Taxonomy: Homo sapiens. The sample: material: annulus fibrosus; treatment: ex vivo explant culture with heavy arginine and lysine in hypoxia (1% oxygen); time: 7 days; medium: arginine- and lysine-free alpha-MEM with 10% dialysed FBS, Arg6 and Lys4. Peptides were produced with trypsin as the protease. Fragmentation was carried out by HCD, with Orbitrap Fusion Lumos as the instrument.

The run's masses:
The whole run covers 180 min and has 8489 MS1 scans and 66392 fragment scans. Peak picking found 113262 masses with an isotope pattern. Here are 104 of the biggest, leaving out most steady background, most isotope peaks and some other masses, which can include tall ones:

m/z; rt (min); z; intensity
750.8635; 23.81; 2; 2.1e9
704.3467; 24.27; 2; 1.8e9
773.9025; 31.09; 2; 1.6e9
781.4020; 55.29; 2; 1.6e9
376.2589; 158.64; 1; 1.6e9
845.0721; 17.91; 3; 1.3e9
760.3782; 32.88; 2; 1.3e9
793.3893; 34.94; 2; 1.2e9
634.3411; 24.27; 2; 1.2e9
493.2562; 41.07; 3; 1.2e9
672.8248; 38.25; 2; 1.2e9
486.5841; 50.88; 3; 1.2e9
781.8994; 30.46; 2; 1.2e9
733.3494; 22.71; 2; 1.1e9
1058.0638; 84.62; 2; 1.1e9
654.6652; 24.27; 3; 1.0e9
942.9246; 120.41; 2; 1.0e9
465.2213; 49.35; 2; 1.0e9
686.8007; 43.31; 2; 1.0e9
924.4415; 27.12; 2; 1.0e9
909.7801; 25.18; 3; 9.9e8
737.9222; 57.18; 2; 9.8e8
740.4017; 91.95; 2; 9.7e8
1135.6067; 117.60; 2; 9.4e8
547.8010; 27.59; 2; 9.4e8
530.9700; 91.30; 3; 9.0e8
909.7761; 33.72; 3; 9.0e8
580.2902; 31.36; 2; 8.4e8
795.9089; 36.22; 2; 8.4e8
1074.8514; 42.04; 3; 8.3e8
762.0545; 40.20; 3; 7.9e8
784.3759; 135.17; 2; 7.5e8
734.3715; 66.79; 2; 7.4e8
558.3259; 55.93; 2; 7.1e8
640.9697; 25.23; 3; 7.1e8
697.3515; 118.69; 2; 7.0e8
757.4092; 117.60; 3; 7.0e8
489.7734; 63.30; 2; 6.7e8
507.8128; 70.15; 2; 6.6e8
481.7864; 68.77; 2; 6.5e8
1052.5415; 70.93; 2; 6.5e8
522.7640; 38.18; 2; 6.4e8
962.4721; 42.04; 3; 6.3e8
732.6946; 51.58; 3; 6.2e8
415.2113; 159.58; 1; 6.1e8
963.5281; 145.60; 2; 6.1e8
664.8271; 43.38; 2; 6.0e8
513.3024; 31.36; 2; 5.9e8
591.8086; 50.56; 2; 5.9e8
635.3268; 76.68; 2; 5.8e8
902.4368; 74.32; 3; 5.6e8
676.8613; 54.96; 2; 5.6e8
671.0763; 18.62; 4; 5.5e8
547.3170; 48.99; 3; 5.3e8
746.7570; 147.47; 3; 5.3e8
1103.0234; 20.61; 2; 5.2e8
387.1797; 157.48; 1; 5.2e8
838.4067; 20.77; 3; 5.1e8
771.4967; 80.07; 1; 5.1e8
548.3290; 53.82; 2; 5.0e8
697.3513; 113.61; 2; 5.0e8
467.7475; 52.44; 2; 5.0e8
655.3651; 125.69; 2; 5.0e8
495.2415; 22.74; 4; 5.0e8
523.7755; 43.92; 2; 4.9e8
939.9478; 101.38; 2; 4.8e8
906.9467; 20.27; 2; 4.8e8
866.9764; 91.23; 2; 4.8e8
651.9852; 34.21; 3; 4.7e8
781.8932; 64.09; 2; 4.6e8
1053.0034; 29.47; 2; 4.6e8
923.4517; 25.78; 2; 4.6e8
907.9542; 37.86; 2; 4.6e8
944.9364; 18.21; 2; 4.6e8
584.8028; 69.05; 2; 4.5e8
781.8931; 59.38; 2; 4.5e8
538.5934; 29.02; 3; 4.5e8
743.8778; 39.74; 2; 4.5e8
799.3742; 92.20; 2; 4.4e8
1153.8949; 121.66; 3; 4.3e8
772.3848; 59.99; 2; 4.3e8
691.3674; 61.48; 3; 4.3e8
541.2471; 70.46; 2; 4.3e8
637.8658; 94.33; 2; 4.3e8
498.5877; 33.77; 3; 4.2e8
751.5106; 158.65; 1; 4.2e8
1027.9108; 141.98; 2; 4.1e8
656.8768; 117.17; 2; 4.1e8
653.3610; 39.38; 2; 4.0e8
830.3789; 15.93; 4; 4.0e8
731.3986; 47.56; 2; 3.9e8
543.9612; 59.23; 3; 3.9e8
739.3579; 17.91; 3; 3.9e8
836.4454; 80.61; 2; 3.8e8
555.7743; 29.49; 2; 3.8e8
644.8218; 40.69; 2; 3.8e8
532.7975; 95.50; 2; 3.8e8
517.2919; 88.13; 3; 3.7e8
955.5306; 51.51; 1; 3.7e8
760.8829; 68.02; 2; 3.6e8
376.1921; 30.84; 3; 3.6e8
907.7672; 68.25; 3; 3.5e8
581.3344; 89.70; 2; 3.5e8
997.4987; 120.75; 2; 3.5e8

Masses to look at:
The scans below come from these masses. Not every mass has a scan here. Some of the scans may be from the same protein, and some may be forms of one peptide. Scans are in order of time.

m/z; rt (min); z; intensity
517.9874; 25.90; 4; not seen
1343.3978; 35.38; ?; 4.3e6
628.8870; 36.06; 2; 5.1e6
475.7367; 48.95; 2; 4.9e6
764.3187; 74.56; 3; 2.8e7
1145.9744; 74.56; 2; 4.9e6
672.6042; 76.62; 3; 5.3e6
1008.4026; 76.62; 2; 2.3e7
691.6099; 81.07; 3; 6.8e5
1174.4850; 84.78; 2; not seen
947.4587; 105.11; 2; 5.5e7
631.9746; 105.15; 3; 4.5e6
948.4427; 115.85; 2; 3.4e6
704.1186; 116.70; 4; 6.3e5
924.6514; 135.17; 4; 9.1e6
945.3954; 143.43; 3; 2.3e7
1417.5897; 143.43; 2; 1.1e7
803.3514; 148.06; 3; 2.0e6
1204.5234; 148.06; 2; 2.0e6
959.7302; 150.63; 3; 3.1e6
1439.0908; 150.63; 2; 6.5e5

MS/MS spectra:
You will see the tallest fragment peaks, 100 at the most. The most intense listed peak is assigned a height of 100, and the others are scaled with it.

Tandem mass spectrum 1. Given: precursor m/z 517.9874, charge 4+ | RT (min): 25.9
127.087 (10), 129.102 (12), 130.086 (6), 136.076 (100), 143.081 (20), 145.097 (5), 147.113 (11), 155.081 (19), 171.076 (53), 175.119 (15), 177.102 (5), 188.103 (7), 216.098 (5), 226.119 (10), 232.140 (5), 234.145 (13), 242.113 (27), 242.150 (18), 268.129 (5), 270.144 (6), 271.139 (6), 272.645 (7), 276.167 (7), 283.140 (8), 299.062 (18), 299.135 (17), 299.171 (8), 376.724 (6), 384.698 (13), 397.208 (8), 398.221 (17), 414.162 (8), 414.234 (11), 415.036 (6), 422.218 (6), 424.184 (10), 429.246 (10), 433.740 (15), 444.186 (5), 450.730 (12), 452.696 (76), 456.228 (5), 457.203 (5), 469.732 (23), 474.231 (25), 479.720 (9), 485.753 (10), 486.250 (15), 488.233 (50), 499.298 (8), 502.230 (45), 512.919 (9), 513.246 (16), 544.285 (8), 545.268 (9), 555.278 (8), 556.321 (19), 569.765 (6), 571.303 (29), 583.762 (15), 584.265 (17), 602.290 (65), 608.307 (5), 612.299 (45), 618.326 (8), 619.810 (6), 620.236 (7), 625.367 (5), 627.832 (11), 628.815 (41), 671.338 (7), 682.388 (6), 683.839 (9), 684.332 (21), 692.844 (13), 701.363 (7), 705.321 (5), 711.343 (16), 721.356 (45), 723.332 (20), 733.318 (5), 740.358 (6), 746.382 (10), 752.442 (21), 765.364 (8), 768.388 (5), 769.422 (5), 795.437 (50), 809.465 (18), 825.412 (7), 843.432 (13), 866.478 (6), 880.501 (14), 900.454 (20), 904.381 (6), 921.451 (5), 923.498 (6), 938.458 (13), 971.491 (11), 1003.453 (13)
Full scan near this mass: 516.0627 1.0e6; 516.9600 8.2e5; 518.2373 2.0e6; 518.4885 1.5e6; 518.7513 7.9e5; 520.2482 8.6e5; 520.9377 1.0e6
Peak identities: Y immonium 136.076, b_8++ 452.696, y_6 612.299, b_9++ 502.230, y_7-NH3 723.332, b_10++ isotope 584.265, b_10++ 583.762, y_2 234.145, b_9 1003.453, y_1-H2O 129.102, y_1 147.113, b_7++ 424.184, y_3 397.208, y_5 555.278, b_5 620.236, b_8 904.381, y_1-NH3 130.086, int. NGV 271.139, y_7 740.358, int. GGT 216.098, b_6 733.318, b_8-NH3++ 444.186, a_6 705.321
First choice: [Carbamidomethyl]-C[Carbamidomethyl]HAGHLNGVYYQGGTYSK, probability 30% / C[Carbamidomethyl]H[Carbamidomethyl]AGHLNGVYYQGGTYSK, probability 20% / C[Carbamidomethyl]HAGH[Carbamidomethyl]LNGVYYQGGTYSK, probability 20% / anything else, probability 30%

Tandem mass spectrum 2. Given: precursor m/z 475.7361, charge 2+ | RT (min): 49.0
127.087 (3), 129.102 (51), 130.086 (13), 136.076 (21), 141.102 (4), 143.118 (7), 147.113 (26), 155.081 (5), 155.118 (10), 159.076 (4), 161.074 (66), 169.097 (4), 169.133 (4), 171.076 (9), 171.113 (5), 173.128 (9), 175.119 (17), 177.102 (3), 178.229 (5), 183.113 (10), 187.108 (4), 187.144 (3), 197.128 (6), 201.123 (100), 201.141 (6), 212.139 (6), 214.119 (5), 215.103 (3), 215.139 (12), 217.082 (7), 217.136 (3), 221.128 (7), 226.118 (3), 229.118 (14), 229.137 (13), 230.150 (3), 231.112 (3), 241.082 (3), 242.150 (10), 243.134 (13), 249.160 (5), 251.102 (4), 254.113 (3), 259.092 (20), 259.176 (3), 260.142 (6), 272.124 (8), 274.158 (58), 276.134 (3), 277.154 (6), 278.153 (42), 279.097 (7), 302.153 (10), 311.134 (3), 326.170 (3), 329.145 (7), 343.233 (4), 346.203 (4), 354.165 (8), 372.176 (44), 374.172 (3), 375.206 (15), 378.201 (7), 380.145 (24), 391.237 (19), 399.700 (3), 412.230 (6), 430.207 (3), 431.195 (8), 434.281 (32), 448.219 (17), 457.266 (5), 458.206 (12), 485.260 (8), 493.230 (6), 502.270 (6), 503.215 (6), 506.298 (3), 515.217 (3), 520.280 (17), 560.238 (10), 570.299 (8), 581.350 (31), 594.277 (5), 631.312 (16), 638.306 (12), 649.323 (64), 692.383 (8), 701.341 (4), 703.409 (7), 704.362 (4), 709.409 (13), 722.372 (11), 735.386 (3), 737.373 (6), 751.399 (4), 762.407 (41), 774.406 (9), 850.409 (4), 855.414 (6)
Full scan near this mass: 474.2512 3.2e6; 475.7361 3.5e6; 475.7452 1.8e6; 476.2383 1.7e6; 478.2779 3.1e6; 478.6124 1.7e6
Peak identities: a_1 161.074, y_5 649.323, a_2 274.158, y_1-H2O 129.102, int. LEE 372.176, y_2 278.153, y_6 762.407, y_1 147.113, y_3 391.237, y_4 520.280, y_5-H2O 631.312, y_1-NH3 130.086, b_2 302.153, b_4 560.238, int. LEEI 485.260, b_3 431.195, int. LEE-H2O 354.165, y_4-H2O 502.270, y_2-H2O 260.142, int. EEIM 503.215, int. EIM 374.172
First choice: [Carbamidomethyl]-MLEEIMK, probability 85% / anything else, probability 15%

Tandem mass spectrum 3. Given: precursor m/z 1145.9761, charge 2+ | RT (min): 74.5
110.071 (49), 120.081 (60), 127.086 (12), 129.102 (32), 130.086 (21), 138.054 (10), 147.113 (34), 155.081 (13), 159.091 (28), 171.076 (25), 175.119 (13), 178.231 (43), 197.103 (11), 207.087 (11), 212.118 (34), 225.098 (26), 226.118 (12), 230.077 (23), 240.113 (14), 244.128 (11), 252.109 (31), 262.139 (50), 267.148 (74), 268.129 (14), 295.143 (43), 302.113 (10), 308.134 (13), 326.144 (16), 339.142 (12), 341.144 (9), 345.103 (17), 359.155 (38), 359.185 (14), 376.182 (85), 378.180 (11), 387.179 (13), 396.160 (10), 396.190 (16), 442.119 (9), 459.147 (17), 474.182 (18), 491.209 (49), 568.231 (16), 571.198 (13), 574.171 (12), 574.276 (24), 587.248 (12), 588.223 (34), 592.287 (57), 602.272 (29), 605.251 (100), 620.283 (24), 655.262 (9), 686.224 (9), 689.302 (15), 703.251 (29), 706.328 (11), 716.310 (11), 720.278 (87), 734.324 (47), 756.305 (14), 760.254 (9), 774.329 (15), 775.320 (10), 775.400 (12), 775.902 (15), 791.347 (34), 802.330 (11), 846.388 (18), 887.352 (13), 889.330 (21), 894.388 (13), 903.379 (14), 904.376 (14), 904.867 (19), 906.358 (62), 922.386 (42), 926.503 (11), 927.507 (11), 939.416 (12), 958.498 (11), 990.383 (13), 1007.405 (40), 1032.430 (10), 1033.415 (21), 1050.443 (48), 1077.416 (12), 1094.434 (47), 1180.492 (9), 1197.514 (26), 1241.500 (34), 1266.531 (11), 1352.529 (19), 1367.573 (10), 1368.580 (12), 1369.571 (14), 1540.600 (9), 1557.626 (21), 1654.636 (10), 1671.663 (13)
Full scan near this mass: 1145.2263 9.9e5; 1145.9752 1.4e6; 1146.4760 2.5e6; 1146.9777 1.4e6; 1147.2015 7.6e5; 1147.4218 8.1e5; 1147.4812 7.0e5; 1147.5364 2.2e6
Peak identities: y_5 605.251, y_6 720.278, y_3 376.182, a_2 267.148, y_7 906.358, F immonium 120.081, a_5 592.287, y_2 262.139, H immonium 110.071, y_4 491.209, b_9 1050.443, b_6 734.324, y_9 1094.434, b_2 295.143, b_8 922.386, y_8 1007.405, y_3-NH3 359.155, y_5-NH3 588.223, y_10 1241.500, b_7 791.347, y_1 147.113, y_1-H2O 129.102, int. HN 252.109, b_5-H2O 602.272, y_6-NH3 703.251, W immonium 159.091, int. SH 225.098, b_10 1197.514, b_5 620.283, int. DN 230.077, y_13 1557.626, y_1-NH3 130.086, b_9-NH3 1033.415, y_7-NH3 889.330, y_15++ 904.867, y_11-NH3 1352.529, y_4-NH3 474.182, int. DNDN 459.147, int. DND 345.103, b_3 396.190, int. TSH 326.144, y_11 1369.571, b_8-H2O 904.376, a_8 894.388, y_14 1671.663, y_8-NH3 990.383, int. TSH-H2O 308.134, int. SHN 339.142, b_12-H2O isotope 1368.580, y_9-NH3 1077.416, b_6-H2O 716.310, int. SH-H2O 207.087, a_6 706.328, y_2-H2O 244.128, b_11-H2O 1266.531, b_3-H2O 378.180, int. SH-CO 197.103, int. SHNG 396.160, b_9-H2O 1032.430, int. WD 302.113, y_14-NH3 1654.636, b_12-H2O 1367.573, y_13-NH3 1540.600, b_10-NH3 1180.492
First choice: FFTSHNGMQFSTWDNDNDK, probability 99%

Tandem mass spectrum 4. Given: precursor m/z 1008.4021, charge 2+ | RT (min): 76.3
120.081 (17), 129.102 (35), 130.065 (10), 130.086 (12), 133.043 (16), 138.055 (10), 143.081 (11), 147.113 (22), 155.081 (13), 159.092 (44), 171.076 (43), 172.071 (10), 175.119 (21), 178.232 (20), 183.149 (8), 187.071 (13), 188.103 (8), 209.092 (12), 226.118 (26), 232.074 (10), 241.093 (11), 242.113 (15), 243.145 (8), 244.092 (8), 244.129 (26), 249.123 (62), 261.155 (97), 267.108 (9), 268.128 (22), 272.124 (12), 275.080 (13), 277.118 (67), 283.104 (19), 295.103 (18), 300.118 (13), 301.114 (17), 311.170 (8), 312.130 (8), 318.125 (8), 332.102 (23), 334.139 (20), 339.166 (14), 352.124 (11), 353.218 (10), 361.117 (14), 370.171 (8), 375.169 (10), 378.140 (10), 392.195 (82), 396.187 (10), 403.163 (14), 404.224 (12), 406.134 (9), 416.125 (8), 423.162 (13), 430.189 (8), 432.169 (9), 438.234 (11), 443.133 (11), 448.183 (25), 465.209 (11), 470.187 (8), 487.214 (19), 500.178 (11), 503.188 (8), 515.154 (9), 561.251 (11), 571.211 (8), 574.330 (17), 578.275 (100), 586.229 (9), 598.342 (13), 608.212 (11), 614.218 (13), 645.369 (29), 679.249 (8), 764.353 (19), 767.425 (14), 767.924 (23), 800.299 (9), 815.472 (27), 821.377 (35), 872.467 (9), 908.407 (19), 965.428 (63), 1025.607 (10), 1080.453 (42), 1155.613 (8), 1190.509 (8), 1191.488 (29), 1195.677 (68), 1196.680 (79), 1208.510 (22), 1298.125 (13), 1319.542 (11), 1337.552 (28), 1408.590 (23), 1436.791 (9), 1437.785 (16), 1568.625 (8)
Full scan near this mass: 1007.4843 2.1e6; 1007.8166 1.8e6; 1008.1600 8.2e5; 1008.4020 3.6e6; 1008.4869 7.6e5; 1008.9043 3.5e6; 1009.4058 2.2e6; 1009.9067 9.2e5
Peak identities: y_4 578.275, y_2 261.155, y_3 392.195, b_2 277.118, y_8 965.428, a_2 249.123, W immonium 159.092, y_9 1080.453, y_1-H2O 129.102, y_6 821.377, y_10-NH3 1191.488, y_11 1337.552, y_2-NH3 244.129, b_4 448.183, y_12 1408.590, int. GNC[Carbamidomethyl] 332.102, y_10 1208.510, y_1 147.113, b_3 334.139, int. EGN-H2O 283.104, y_5 764.353, y_7 908.407, F immonium 120.081, int. EGN 301.114, C(cam) immonium 133.043, int. C[Carbamidomethyl]AE 361.117, int. EG 187.071, int. NC[Carbamidomethyl] 275.080, y_1-NH3 130.086, b_5 608.212, y_11-H2O 1319.542, y_4-NH3 561.251, y_3-NH3 375.169, int. C[Carbamidomethyl]A 232.074, int. GN 172.071, int. WMN 432.169, int. QD 244.092, int. WM 318.125, y_10-H2O 1190.509, y_2-H2O 243.145, y_13 1568.625, int. GWW 430.189, b_6 679.249
First choice: FEGNC[Carbamidomethyl]AEQDGSGWWMNK, probability 99%

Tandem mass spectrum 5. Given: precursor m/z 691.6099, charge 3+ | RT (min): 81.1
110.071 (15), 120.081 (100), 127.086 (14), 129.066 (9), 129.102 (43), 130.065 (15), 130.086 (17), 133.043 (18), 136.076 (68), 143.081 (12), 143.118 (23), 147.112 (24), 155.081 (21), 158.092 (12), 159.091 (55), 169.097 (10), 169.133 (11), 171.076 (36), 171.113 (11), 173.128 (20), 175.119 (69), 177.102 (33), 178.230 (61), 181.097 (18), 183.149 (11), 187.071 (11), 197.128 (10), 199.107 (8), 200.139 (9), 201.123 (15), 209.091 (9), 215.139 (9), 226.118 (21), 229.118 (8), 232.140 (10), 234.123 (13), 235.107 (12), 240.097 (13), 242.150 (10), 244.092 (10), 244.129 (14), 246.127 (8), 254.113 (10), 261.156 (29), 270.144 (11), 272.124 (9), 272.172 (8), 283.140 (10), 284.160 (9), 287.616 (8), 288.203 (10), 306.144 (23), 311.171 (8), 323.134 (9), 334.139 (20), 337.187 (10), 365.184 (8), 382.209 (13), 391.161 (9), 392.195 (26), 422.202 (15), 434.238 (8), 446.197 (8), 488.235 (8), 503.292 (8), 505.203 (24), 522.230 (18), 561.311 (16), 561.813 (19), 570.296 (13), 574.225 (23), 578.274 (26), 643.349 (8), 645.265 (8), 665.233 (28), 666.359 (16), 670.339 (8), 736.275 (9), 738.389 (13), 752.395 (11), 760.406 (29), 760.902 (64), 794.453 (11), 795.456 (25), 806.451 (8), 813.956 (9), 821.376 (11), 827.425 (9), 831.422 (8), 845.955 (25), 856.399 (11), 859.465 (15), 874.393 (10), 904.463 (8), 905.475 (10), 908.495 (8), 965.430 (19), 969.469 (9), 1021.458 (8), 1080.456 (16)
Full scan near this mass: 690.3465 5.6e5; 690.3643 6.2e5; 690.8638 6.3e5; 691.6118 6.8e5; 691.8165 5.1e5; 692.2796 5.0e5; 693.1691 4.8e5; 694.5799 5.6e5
Compared with scan 4, the neutral mass is about 57.02 Da heavier. Recurring here: scan 4's y_1, y_2, y_3, y_4, y_6, y_8 and y_9. Moved by the same mass: scan 4's b_2 to 334.139, b_3 to 391.161, b_4 to 505.203, b_5 to 665.233, b_6 to 736.275.
Peak identities: F immonium 120.081, W immonium 159.091, y_1-H2O 129.102, a_1 177.102, y_2 261.156, b_5 665.233, y_4 578.274, y_3 392.195, b_4 505.203, y_1 147.112, a_2 306.144, b_2 334.139, y_8 965.430, C(cam) immonium 133.043, y_1-NH3 130.086, y_9 1080.456, y_2-NH3 244.129, y_6 821.376, b_3 391.161, b_6 736.275, y_7-NH3++ 446.197
First choice: [Carbamidomethyl]-FEGNC[Carbamidomethyl]AEQDGSGWWMNK, probability 70% / anything else, probability 30%

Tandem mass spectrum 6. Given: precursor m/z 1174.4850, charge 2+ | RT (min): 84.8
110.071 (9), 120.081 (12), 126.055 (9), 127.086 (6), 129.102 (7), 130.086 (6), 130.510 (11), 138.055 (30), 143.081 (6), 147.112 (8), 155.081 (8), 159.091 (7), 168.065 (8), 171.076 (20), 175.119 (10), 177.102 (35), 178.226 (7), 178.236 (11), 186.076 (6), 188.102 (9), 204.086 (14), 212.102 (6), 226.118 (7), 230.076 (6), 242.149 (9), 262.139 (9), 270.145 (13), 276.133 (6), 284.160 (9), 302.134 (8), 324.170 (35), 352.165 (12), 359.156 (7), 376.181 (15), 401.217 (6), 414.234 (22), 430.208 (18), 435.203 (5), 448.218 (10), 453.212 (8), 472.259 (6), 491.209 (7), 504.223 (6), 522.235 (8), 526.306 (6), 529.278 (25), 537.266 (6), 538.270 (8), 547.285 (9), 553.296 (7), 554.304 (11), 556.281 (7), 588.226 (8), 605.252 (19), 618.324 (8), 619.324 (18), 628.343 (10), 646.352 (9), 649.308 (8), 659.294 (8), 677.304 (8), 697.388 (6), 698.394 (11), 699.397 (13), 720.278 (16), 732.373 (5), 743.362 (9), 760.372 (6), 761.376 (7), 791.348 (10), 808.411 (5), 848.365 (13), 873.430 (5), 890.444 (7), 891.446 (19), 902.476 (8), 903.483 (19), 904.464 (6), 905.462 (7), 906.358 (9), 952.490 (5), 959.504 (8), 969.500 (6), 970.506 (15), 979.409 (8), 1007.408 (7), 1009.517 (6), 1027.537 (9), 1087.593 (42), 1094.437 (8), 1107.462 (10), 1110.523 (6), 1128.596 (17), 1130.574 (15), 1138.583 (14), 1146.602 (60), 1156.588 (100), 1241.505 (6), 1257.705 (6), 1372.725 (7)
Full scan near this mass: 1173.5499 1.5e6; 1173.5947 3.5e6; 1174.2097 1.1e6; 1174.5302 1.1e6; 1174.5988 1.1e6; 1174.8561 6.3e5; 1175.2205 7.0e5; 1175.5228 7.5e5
Relative to scan 3, this peptide measures about 57.02 Da heavier. The peaks in common include scan 3's y_3, y_4, y_5, y_6, y_7, y_8, y_9 and y_10. Moved by the same mass: that scan's b_2 to 352.165, b_3 to 453.212, b_5 to 677.304, b_6 to 791.348, b_7 to 848.365.
Peak identities: a_1 177.102, a_2 324.170, y_5 605.252, y_6 720.278, y_3 376.181, b_7 848.365, b_2 352.165, F immonium 120.081, b_9 1107.462, b_6 791.348, y_7 906.358, y_2 262.139, H immonium 110.071, b_5 677.304, y_1 147.112, b_8 979.409, y_5-NH3 588.226, a_5 649.308, b_3 453.212, b_4-H2O 522.235, y_9 1094.437, b_5-H2O 659.294, y_1-H2O 129.102, W immonium 159.091, y_8 1007.408, y_4 491.209, y_3-NH3 359.156, y_10 1241.505, y_1-NH3 130.086, b_3-H2O 435.203
First choice: [Carbamidomethyl]-FFTSHNGMQFSTWDNDNDK, probability 70% / anything else, probability 30%

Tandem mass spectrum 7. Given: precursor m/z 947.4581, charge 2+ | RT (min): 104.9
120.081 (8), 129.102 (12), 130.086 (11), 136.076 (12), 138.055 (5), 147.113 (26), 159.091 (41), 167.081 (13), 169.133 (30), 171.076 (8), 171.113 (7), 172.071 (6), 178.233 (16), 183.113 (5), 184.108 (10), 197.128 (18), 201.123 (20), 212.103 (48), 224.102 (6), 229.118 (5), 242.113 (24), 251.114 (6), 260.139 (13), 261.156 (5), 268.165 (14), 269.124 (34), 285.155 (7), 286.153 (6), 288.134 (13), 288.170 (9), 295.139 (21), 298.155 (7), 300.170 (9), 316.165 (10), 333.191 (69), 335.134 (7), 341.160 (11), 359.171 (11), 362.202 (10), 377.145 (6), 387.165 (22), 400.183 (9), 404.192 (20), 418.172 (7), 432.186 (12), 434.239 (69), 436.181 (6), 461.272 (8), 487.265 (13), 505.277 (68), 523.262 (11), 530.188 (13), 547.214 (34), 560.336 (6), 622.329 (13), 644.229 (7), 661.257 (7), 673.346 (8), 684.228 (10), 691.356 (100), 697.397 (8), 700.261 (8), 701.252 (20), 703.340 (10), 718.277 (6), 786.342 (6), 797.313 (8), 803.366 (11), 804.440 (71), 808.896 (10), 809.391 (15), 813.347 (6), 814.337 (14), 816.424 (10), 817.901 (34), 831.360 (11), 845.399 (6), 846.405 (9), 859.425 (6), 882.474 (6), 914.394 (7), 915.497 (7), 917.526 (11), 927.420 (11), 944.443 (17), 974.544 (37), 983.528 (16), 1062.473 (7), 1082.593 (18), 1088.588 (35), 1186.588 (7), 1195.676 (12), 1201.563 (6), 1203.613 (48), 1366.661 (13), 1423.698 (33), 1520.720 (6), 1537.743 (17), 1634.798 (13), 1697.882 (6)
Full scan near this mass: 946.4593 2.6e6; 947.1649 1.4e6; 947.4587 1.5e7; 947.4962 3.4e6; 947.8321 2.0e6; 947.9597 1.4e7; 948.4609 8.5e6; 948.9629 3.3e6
Peak identities: y_5 691.356, y_6 804.440, y_3 434.239, y_2 333.191, y_4 505.277, y_10 1203.613, int. PN 212.103, W immonium 159.091, y_8 974.544, y_9 1088.588, y_14++ 817.901, int. PNGYD 547.214, int. PNG 269.124, y_12 1423.698, y_1 147.113, b_3-H2O 242.113, y_13 1537.743, y_14-NH3++ 809.391, int. TW 288.134, y_14 1634.798, int. TW-CO 260.139, y_4-H2O 487.265, y_1-H2O 129.102, Y immonium 136.076, int. PNGY 432.186, int. WAT-H2O 341.160, y_1-NH3 130.086, int. WAT 359.171, y_7 917.526, int. PN-CO 184.108, y_14-H2O++ 808.896, y_2-NH3 316.165, int. STPN 400.183, int. IW 300.170, y_5-H2O 673.346, int. NGI 285.155, int. PNGYDN 661.257, int. NGY 335.134, y_10-NH3 1186.588, int. GI 171.113, y_13-NH3 1520.720, y_15-H2O++ 859.425, int. NG 172.071
First choice: ASTPNGYDNGIIWATWK, probability 99%

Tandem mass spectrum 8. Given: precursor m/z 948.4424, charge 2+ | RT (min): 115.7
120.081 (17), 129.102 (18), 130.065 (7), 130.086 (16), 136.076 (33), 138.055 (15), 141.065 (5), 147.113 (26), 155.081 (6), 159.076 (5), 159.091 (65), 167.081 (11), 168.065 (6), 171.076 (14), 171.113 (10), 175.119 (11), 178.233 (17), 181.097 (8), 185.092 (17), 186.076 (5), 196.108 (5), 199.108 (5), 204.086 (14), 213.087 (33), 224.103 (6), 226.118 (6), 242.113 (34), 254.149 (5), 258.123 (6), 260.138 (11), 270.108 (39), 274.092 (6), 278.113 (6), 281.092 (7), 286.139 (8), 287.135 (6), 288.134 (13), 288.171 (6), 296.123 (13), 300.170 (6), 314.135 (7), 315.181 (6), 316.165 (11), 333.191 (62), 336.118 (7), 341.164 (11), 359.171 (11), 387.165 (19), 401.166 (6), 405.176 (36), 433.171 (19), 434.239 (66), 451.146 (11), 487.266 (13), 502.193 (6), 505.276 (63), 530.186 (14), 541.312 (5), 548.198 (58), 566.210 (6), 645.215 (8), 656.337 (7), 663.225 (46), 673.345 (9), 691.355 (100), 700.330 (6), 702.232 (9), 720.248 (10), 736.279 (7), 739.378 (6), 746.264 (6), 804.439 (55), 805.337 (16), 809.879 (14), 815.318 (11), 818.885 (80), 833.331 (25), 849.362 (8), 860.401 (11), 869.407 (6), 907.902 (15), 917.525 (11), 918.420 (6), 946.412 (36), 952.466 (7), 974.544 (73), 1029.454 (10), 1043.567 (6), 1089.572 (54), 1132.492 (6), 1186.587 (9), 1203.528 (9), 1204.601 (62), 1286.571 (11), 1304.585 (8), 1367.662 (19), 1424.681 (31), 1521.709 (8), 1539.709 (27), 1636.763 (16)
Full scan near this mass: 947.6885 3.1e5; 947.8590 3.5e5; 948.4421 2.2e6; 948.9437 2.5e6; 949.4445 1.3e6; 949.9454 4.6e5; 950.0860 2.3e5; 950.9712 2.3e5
Against scan 7, the neutral mass is about 1.97 Da heavier. Shared peaks include scan 7's y_1, y_2, y_3, y_4, y_5, y_6, y_7 and y_8. Moved by the same mass, divided by the ion's charge: that scan's y_13 to 1539.709, y_14 to 1636.763, y_14++ to 818.885.
Peak identities: y_5 691.355, y_14++ 818.885, y_8 974.544, y_3 434.239, W immonium 159.091, y_4 505.276, y_10 1204.601, y_2 333.191, int. PN[Deamidated]GYD 548.198, y_6 804.439, y_9 1089.572, int. PN[Deamidated]GYDN[Deamidated] 663.225, int. PN[Deamidated]G 270.108, b_3-H2O 242.113, Y immonium 136.076, int. PN[Deamidated] 213.087, y_12 1424.681, y_13 1539.709, y_1 147.113, int. PN[Deamidated]GY 433.171, y_11 1367.662, y_1-H2O 129.102, int. PN[Deamidated]-CO 185.092, y_1-NH3 130.086, y_14 1636.763, y_14-H2O++ 809.879, y_4-H2O 487.266, int. TPN[Deamidated]-H2O 296.123, int. TW 288.134, int. N[Deamidated]GYD 451.146, int. WAT 359.171, y_2-NH3 316.165, y_7 917.525, y_15-H2O++ 860.401, int. TW-CO 260.138, int. GI 171.113, y_10-H2O 1186.587, y_5-H2O 673.345, int. TP-H2O 181.097, y_13-H2O 1521.709, int. STP 286.139, int. N[Deamidated]GY 336.118, int. TPN[Deamidated] 314.135, int. IW 300.170, int. STPN[Deamidated] 401.166, int. WA 258.123, y_15++ 869.407, y_2-H2O 315.181, b_2 159.076, int. TP 199.108, b_2-H2O 141.065
First choice: ASTPN[Deamidated]GYDN[Deamidated]GIIWATWK, probability 99%

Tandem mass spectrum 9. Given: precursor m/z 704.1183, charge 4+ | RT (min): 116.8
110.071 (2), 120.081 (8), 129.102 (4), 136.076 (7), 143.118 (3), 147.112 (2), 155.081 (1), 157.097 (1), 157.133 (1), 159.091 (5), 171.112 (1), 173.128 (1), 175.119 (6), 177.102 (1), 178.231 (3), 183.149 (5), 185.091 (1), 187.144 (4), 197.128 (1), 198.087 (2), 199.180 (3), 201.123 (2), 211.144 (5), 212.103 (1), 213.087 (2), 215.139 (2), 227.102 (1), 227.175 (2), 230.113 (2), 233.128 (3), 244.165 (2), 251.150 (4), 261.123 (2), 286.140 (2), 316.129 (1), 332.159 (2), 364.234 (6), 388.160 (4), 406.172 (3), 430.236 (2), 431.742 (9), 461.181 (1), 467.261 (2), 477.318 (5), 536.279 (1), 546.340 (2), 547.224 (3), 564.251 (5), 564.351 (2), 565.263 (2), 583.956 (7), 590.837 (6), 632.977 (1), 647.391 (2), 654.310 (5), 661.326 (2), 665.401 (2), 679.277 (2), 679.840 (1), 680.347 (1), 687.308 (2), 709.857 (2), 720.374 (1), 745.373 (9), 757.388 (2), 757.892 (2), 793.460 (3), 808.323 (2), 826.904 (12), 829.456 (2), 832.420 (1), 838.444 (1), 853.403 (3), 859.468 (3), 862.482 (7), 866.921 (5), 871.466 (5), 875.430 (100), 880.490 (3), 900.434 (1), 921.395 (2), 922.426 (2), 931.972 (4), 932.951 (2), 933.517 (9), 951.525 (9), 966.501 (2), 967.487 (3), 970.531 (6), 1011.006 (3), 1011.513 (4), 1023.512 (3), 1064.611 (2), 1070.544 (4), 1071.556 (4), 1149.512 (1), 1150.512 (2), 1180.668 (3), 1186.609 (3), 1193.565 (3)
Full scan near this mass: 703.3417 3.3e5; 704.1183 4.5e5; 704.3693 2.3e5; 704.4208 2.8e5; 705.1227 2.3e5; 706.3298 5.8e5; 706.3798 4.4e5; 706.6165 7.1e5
Peak identities: y_14++ 875.430, y_13++ 826.904, b_9-H2O 933.517, b_8-H2O++ 431.742, b_9 951.525, y_12++ 745.373, b_8-H2O 862.482, Y immonium 136.076, y_14+++ 583.956, y_1 175.119, b_3 364.234, int. IP 211.144, y_14-NH3++ 866.921, y_4 564.251, W immonium 159.091, int. IP-CO 183.149, b_4 477.318, y_15++ 931.972, y_17++ isotope 1011.513, b_2 251.150, b_8 880.490, int. PY-CO 233.128, b_7 793.460, y_17++ 1011.006, y_4-NH3 547.224, y_16++ 967.487, int. LI-CO 199.180, b_6 665.401, y_11++ 709.857, y_5 679.277, b_9-H2O++ 467.261, b_6-H2O 647.391, b_5 564.351, b_10 1064.611, int. PYA 332.159, int. LI 227.175, H immonium 110.071, int. PY 261.123, b_5-H2O 546.340, y_6 808.323, int. TQ 230.113, int. IS 201.123, y_9 isotope 1150.512, int. IS-CO 173.128, int. TQ-H2O 212.103, y_9 1149.512
First choice: IHLISTQSAIPYALRVELEDW[Dioxidation]NGR, probability 85% / anything else, probability 15%

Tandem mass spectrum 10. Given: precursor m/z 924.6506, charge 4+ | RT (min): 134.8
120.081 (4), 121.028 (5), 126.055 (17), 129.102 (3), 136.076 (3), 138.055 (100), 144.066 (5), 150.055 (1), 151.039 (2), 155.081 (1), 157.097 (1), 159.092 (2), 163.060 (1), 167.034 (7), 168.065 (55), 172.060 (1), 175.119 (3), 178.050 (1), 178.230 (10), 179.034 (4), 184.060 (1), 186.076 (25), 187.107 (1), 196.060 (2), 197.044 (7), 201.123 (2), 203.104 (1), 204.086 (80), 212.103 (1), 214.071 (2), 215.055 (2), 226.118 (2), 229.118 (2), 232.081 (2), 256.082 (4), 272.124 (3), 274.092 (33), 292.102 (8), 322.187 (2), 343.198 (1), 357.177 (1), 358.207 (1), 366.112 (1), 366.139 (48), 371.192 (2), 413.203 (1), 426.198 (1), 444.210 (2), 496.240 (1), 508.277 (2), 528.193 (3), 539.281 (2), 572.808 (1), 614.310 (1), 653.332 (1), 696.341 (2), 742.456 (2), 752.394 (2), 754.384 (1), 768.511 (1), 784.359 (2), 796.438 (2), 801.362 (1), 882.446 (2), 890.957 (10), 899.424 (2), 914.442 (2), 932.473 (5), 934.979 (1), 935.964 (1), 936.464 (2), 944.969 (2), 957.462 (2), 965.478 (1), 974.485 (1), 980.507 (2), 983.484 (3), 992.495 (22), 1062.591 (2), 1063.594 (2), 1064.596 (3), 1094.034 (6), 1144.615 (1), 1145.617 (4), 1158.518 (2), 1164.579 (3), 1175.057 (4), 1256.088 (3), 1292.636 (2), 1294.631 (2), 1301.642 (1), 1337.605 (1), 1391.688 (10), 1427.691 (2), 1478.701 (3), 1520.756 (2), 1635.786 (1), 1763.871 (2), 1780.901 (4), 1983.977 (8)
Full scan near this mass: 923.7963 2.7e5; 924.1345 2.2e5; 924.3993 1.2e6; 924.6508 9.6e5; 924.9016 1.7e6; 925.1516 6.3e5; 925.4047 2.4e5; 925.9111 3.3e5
Peak identities: oxonium HexNAc fragment 138.055, oxonium HexNAc 204.086, oxonium HexNAc-2H2O 168.065, oxonium HexHexNAc 366.139, oxonium NeuAc-H2O 274.092, oxonium HexNAc-H2O 186.076, Y1++ 992.495, Y0++ 890.957, oxonium NeuAc 292.102, Y1 1983.977, Y2++ 1094.034, oxonium HexNAc fragment 144.066, Y0 1780.901, Y3++ 1175.057, y_1-H2O 129.102, b_10 1164.579, Y4++ 1256.088, oxonium Hex2HexNAc 528.193, a_2 201.123, b_5-H2O 539.281, b_13 1520.756, b_2 229.118, b_11 1292.636, b_8 914.442, b_4 444.210, b_4-H2O 426.198, b_7 801.362, b_3 357.177, y_6 754.384
First choice: DLQSLEDILHQVEN[Glycan:HexNAc4Hex5NeuAc1]K as its M+1 isotope, probability 90%

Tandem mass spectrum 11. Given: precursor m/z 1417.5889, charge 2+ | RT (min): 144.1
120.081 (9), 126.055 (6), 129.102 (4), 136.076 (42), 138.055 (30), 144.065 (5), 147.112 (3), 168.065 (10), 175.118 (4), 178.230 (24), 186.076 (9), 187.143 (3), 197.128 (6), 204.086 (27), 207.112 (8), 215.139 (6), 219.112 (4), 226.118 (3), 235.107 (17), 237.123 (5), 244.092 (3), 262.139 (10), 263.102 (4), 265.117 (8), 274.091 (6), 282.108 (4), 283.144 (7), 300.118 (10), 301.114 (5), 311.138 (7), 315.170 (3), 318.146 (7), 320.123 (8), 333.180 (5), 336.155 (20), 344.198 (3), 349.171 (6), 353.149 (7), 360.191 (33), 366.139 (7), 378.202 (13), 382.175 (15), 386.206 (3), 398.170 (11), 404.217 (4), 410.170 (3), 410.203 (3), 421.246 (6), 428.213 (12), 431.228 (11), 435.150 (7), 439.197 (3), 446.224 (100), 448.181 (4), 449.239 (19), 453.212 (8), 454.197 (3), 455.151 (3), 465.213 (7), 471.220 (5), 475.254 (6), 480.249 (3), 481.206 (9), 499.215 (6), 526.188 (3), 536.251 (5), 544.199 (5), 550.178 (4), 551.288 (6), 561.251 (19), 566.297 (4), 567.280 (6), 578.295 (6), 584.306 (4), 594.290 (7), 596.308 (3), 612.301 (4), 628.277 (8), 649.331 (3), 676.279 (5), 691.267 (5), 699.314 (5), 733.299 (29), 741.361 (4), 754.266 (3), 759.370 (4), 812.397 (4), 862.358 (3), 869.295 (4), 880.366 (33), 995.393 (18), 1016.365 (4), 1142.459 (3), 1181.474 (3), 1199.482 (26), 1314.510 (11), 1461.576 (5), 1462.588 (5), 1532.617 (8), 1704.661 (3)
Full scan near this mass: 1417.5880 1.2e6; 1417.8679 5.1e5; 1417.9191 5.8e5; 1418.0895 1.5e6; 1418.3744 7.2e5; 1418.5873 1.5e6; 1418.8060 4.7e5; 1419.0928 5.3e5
Peak identities: y_4 446.224, Y immonium 136.076, b_3-H2O 360.191, y_8 880.366, y_7 733.299, y_11 1199.482, int. TYA 336.155, b_4 449.239, y_5 561.251, y_9 995.393, int. YA 235.107, int. AYF 382.175, b_3 378.202, y_4-H2O 428.213, int. YAY 398.170, b_4-H2O 431.228, y_12 1314.510, y_2 262.139, int. DPS 300.118, F immonium 120.081, int. FDG 320.123, int. TY 265.117, y_14 1532.617, int. YA-CO 207.112, int. AYFA 453.212, int. YF-CO 283.144, int. YF 311.138, int. DGFD 435.150, b_5-H2O 594.290, int. TYA-H2O 318.146, b_2 215.139, y_3 349.171, a_4 421.246, b_2-H2O 197.128, int. TYAY 499.215, y_6 676.279, y_13 isotope 1462.588, y_13 1461.576, int. AGGD 301.114, int. TY-CO 237.123, b_6-H2O 741.361, int. FA 219.112, b_7-H2O 812.397, int. DPS-H2O 282.108, b_6 759.370, a_5 584.306, b_5 612.301, y_1-H2O 129.102, int. FD 263.102, y_1 147.112, y_16 1704.661, int. GDA 244.092, int. FDF 410.170, a_2 187.143, y_10 1142.459, y_8-H2O 862.358, y_11-H2O 1181.474, int. YFAG 439.197
First choice: LTYAYFAGGDAGDAFDGFDFGDDPSDK, probability 99%

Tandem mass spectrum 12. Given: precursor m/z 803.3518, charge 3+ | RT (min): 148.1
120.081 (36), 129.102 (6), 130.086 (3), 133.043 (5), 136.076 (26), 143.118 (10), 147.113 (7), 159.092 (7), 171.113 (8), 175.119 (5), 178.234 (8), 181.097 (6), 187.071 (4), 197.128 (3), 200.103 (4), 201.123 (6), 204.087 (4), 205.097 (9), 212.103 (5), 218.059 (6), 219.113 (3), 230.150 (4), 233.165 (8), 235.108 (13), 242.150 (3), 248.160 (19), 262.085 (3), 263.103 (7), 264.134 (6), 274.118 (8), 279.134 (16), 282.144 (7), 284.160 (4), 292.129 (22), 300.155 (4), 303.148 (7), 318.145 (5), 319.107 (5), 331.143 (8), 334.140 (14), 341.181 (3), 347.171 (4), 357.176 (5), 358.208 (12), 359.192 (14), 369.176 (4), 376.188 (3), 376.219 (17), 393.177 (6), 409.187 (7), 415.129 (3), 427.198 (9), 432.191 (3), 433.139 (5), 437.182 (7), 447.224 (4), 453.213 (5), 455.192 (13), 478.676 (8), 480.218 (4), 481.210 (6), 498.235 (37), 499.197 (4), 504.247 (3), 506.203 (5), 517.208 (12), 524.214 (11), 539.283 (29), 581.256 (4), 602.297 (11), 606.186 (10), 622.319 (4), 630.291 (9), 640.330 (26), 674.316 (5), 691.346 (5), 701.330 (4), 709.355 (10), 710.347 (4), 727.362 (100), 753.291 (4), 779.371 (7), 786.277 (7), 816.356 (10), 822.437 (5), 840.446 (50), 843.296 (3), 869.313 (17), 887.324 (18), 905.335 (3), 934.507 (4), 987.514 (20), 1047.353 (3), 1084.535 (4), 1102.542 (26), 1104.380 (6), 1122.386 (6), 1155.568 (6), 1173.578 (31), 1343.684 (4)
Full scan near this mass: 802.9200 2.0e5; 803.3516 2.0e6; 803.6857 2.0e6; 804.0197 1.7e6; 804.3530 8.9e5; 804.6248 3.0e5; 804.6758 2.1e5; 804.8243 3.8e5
Peak identities: y_6 727.362, y_7 840.446, F immonium 120.081, y_10 1173.578, y_4 539.283, y_5 640.330, Y immonium 136.076, y_9 1102.542, b_3 292.129, y_8 987.514, y_2 248.160, b_8-H2O 887.324, y_3 376.219, int. ADF 334.140, y_3-NH3 359.192, int. DF-CO 235.108, b_4 455.192, int. PTTC[Carbamidomethyl]G 517.208, y_3-H2O 358.208, b_5 606.186, int. GI-CO 143.118, y_6-H2O 709.355, int. PTTC[Carbamidomethyl]GI 630.291, a_4 427.198, b_2 205.097, int. GI 171.113, int. C[Carbamidomethyl]GI 331.143, b_3-H2O 274.118, b_4-H2O 437.182, int. PTT-H2O 282.144, b_7-H2O 786.277, y_1 147.113, int. DF 263.103, a_3 264.134, int. C[Carbamidomethyl]G 218.059, int. TYQ 393.177, b_10-H2O 1104.380, b_10 1122.386, y_1-H2O 129.102, y_10-H2O 1155.568, int. LS 201.123, int. GIAD 357.176, y_7-H2O 822.437, int. TC[Carbamidomethyl]G 319.107, C(cam) immonium 133.043, int. AD 187.071, int. PTT 300.155, int. IADF 447.224, y_9-H2O 1084.535, y_2-H2O 230.150, y_5-H2O 622.319, y_12 1343.684, y_1-NH3 130.086, b_9-H2O 1047.353, int. TC[Carbamidomethyl]GI 432.191, int. DFL 376.188, int. GIA 242.150, int. TC[Carbamidomethyl] 262.085, b_8 905.335
First choice: FGSYC[Trioxidation]PTTC[Carbamidomethyl]GIADFLSTYQTK, probability 90%

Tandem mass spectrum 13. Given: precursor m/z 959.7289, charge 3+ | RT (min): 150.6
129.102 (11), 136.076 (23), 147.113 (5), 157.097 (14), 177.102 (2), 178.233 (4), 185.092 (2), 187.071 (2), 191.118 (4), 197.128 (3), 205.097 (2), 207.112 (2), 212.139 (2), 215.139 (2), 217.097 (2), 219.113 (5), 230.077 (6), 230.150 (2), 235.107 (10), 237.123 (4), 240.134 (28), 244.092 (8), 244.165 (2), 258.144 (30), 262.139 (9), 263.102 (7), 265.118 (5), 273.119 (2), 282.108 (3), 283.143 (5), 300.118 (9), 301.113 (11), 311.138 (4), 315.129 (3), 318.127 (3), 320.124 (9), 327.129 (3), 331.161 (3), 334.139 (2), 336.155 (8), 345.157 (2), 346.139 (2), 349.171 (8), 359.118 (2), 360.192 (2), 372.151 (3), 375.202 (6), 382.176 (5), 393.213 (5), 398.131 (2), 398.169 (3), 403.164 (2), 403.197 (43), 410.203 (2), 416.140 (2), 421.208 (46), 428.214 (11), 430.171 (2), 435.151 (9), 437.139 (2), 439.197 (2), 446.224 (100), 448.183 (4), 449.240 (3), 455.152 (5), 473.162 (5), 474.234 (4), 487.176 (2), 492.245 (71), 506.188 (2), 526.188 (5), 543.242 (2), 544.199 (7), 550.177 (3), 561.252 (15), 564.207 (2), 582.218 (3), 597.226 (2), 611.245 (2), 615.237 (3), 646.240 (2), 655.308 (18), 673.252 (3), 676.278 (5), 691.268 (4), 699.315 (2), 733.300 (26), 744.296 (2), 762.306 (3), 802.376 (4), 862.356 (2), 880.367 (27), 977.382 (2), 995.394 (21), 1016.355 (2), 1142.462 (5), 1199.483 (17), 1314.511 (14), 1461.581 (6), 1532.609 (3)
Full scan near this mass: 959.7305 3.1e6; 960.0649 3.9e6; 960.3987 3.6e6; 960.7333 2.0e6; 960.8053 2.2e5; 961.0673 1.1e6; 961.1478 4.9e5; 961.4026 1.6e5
Relative to scan 11, the neutral mass is about 43.00 Da heavier. The peaks in common include that scan's y_7, y_8, y_9, y_10, y_11, y_12, y_13 and y_14. Shifted by that mass: that scan's b_2 to 258.144, b_3 to 421.208, b_4 to 492.245, b_5 to 655.308, b_6 to 802.376.
Peak identities: y_4 446.224, b_4 492.245, b_3 421.208, b_3-H2O 403.197, b_2 258.144, b_2-H2O 240.134, y_8 880.367, y_7 733.300, Y immonium 136.076, y_9 995.394, b_5 655.308, y_11 1199.483, y_5 561.252, y_12 1314.511, b_1 157.097, a_1 129.102, int. AGGD 301.113, y_4-H2O 428.214, int. YA 235.107, y_2 262.139, int. DGFD 435.151, int. FDG 320.124, int. DPS 300.118, int. GDA 244.092, y_3 349.171, int. TYA 336.155, int. FD 263.102, y_13 1461.581, int. GGD 230.077, int. YF-CO 283.143, y_10 1142.462, y_6 676.278, a_3 393.213, int. TY 265.118, int. AYF 382.176, y_1 147.113, int. FA 219.113, int. TY-CO 237.123, int. FA-CO 191.118, b_6 802.376, b_4-H2O 474.234, int. YF 311.138, int. YAY 398.169, int. DPS-H2O 282.108, y_14 1532.609, int. AGDA 315.129, y_3-H2O 331.161, int. YA-CO 207.112, a_2 230.150, y_5-H2O 543.242, int. DAF 334.139, int. YFAG 439.197, int. DAGD 359.118, int. DA 187.071, y_8-H2O 862.356, int. GF-CO 177.102, int. GF 205.097, y_9-H2O 977.382, int. PS 185.092
First choice: [Carbamyl]-LTYAYFAGGDAGDAFDGFDFGDDPSDK, probability 90%

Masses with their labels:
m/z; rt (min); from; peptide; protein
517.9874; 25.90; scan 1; [Carbamidomethyl]-C[Carbamidomethyl]HAGHLNGVYYQGGTYSK (only a guess); FGG, if the peptide is right
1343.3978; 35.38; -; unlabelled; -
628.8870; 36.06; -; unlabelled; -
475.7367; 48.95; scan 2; [Carbamidomethyl]-MLEEIMK; FGG
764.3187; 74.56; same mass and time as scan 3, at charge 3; FFTSHNGMQFSTWDNDNDK; FGG
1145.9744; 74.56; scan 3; FFTSHNGMQFSTWDNDNDK; FGG
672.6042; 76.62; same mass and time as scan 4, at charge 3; FEGNC[Carbamidomethyl]AEQDGSGWWMNK; FGG
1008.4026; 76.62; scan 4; FEGNC[Carbamidomethyl]AEQDGSGWWMNK; FGG
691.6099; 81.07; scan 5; [Carbamidomethyl]-FEGNC[Carbamidomethyl]AEQDGSGWWMNK (uncertain); FGG, if the peptide is right
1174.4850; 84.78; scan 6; [Carbamidomethyl]-FFTSHNGMQFSTWDNDNDK (uncertain); FGG, if the peptide is right
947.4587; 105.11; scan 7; ASTPNGYDNGIIWATWK; FGG
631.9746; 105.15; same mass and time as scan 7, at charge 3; ASTPNGYDNGIIWATWK; FGG
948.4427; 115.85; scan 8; ASTPN[Deamidated]GYDN[Deamidated]GIIWATWK; FGG
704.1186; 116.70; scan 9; IHLISTQSAIPYALRVELEDW[Dioxidation]NGR; FGG
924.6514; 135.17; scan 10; DLQSLEDILHQVEN[Glycan:HexNAc4Hex5NeuAc1]K as its M+1 isotope; FGG
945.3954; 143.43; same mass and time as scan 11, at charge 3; LTYAYFAGGDAGDAFDGFDFGDDPSDK; FGG
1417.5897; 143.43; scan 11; LTYAYFAGGDAGDAFDGFDFGDDPSDK; FGG
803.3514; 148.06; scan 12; FGSYC[Trioxidation]PTTC[Carbamidomethyl]GIADFLSTYQTK; FGG
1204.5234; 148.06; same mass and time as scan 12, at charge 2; FGSYC[Trioxidation]PTTC[Carbamidomethyl]GIADFLSTYQTK; FGG
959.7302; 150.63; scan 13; [Carbamyl]-LTYAYFAGGDAGDAFDGFDFGDDPSDK; FGG
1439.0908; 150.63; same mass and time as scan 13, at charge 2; [Carbamyl]-LTYAYFAGGDAGDAFDGFDFGDDPSDK; FGG

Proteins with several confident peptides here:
- Scans 2, 3, 4, 7, 8, 9, 10, 11, 12 and 13: 8 peptides of Fibrinogen gamma chain (FGG, P02679). These scans cover residues 41-61, 65-79, 115-121, 259-282, 302-364 and 383-399 of its 453 residues. Scans 1, 5 and 6 may belong here too.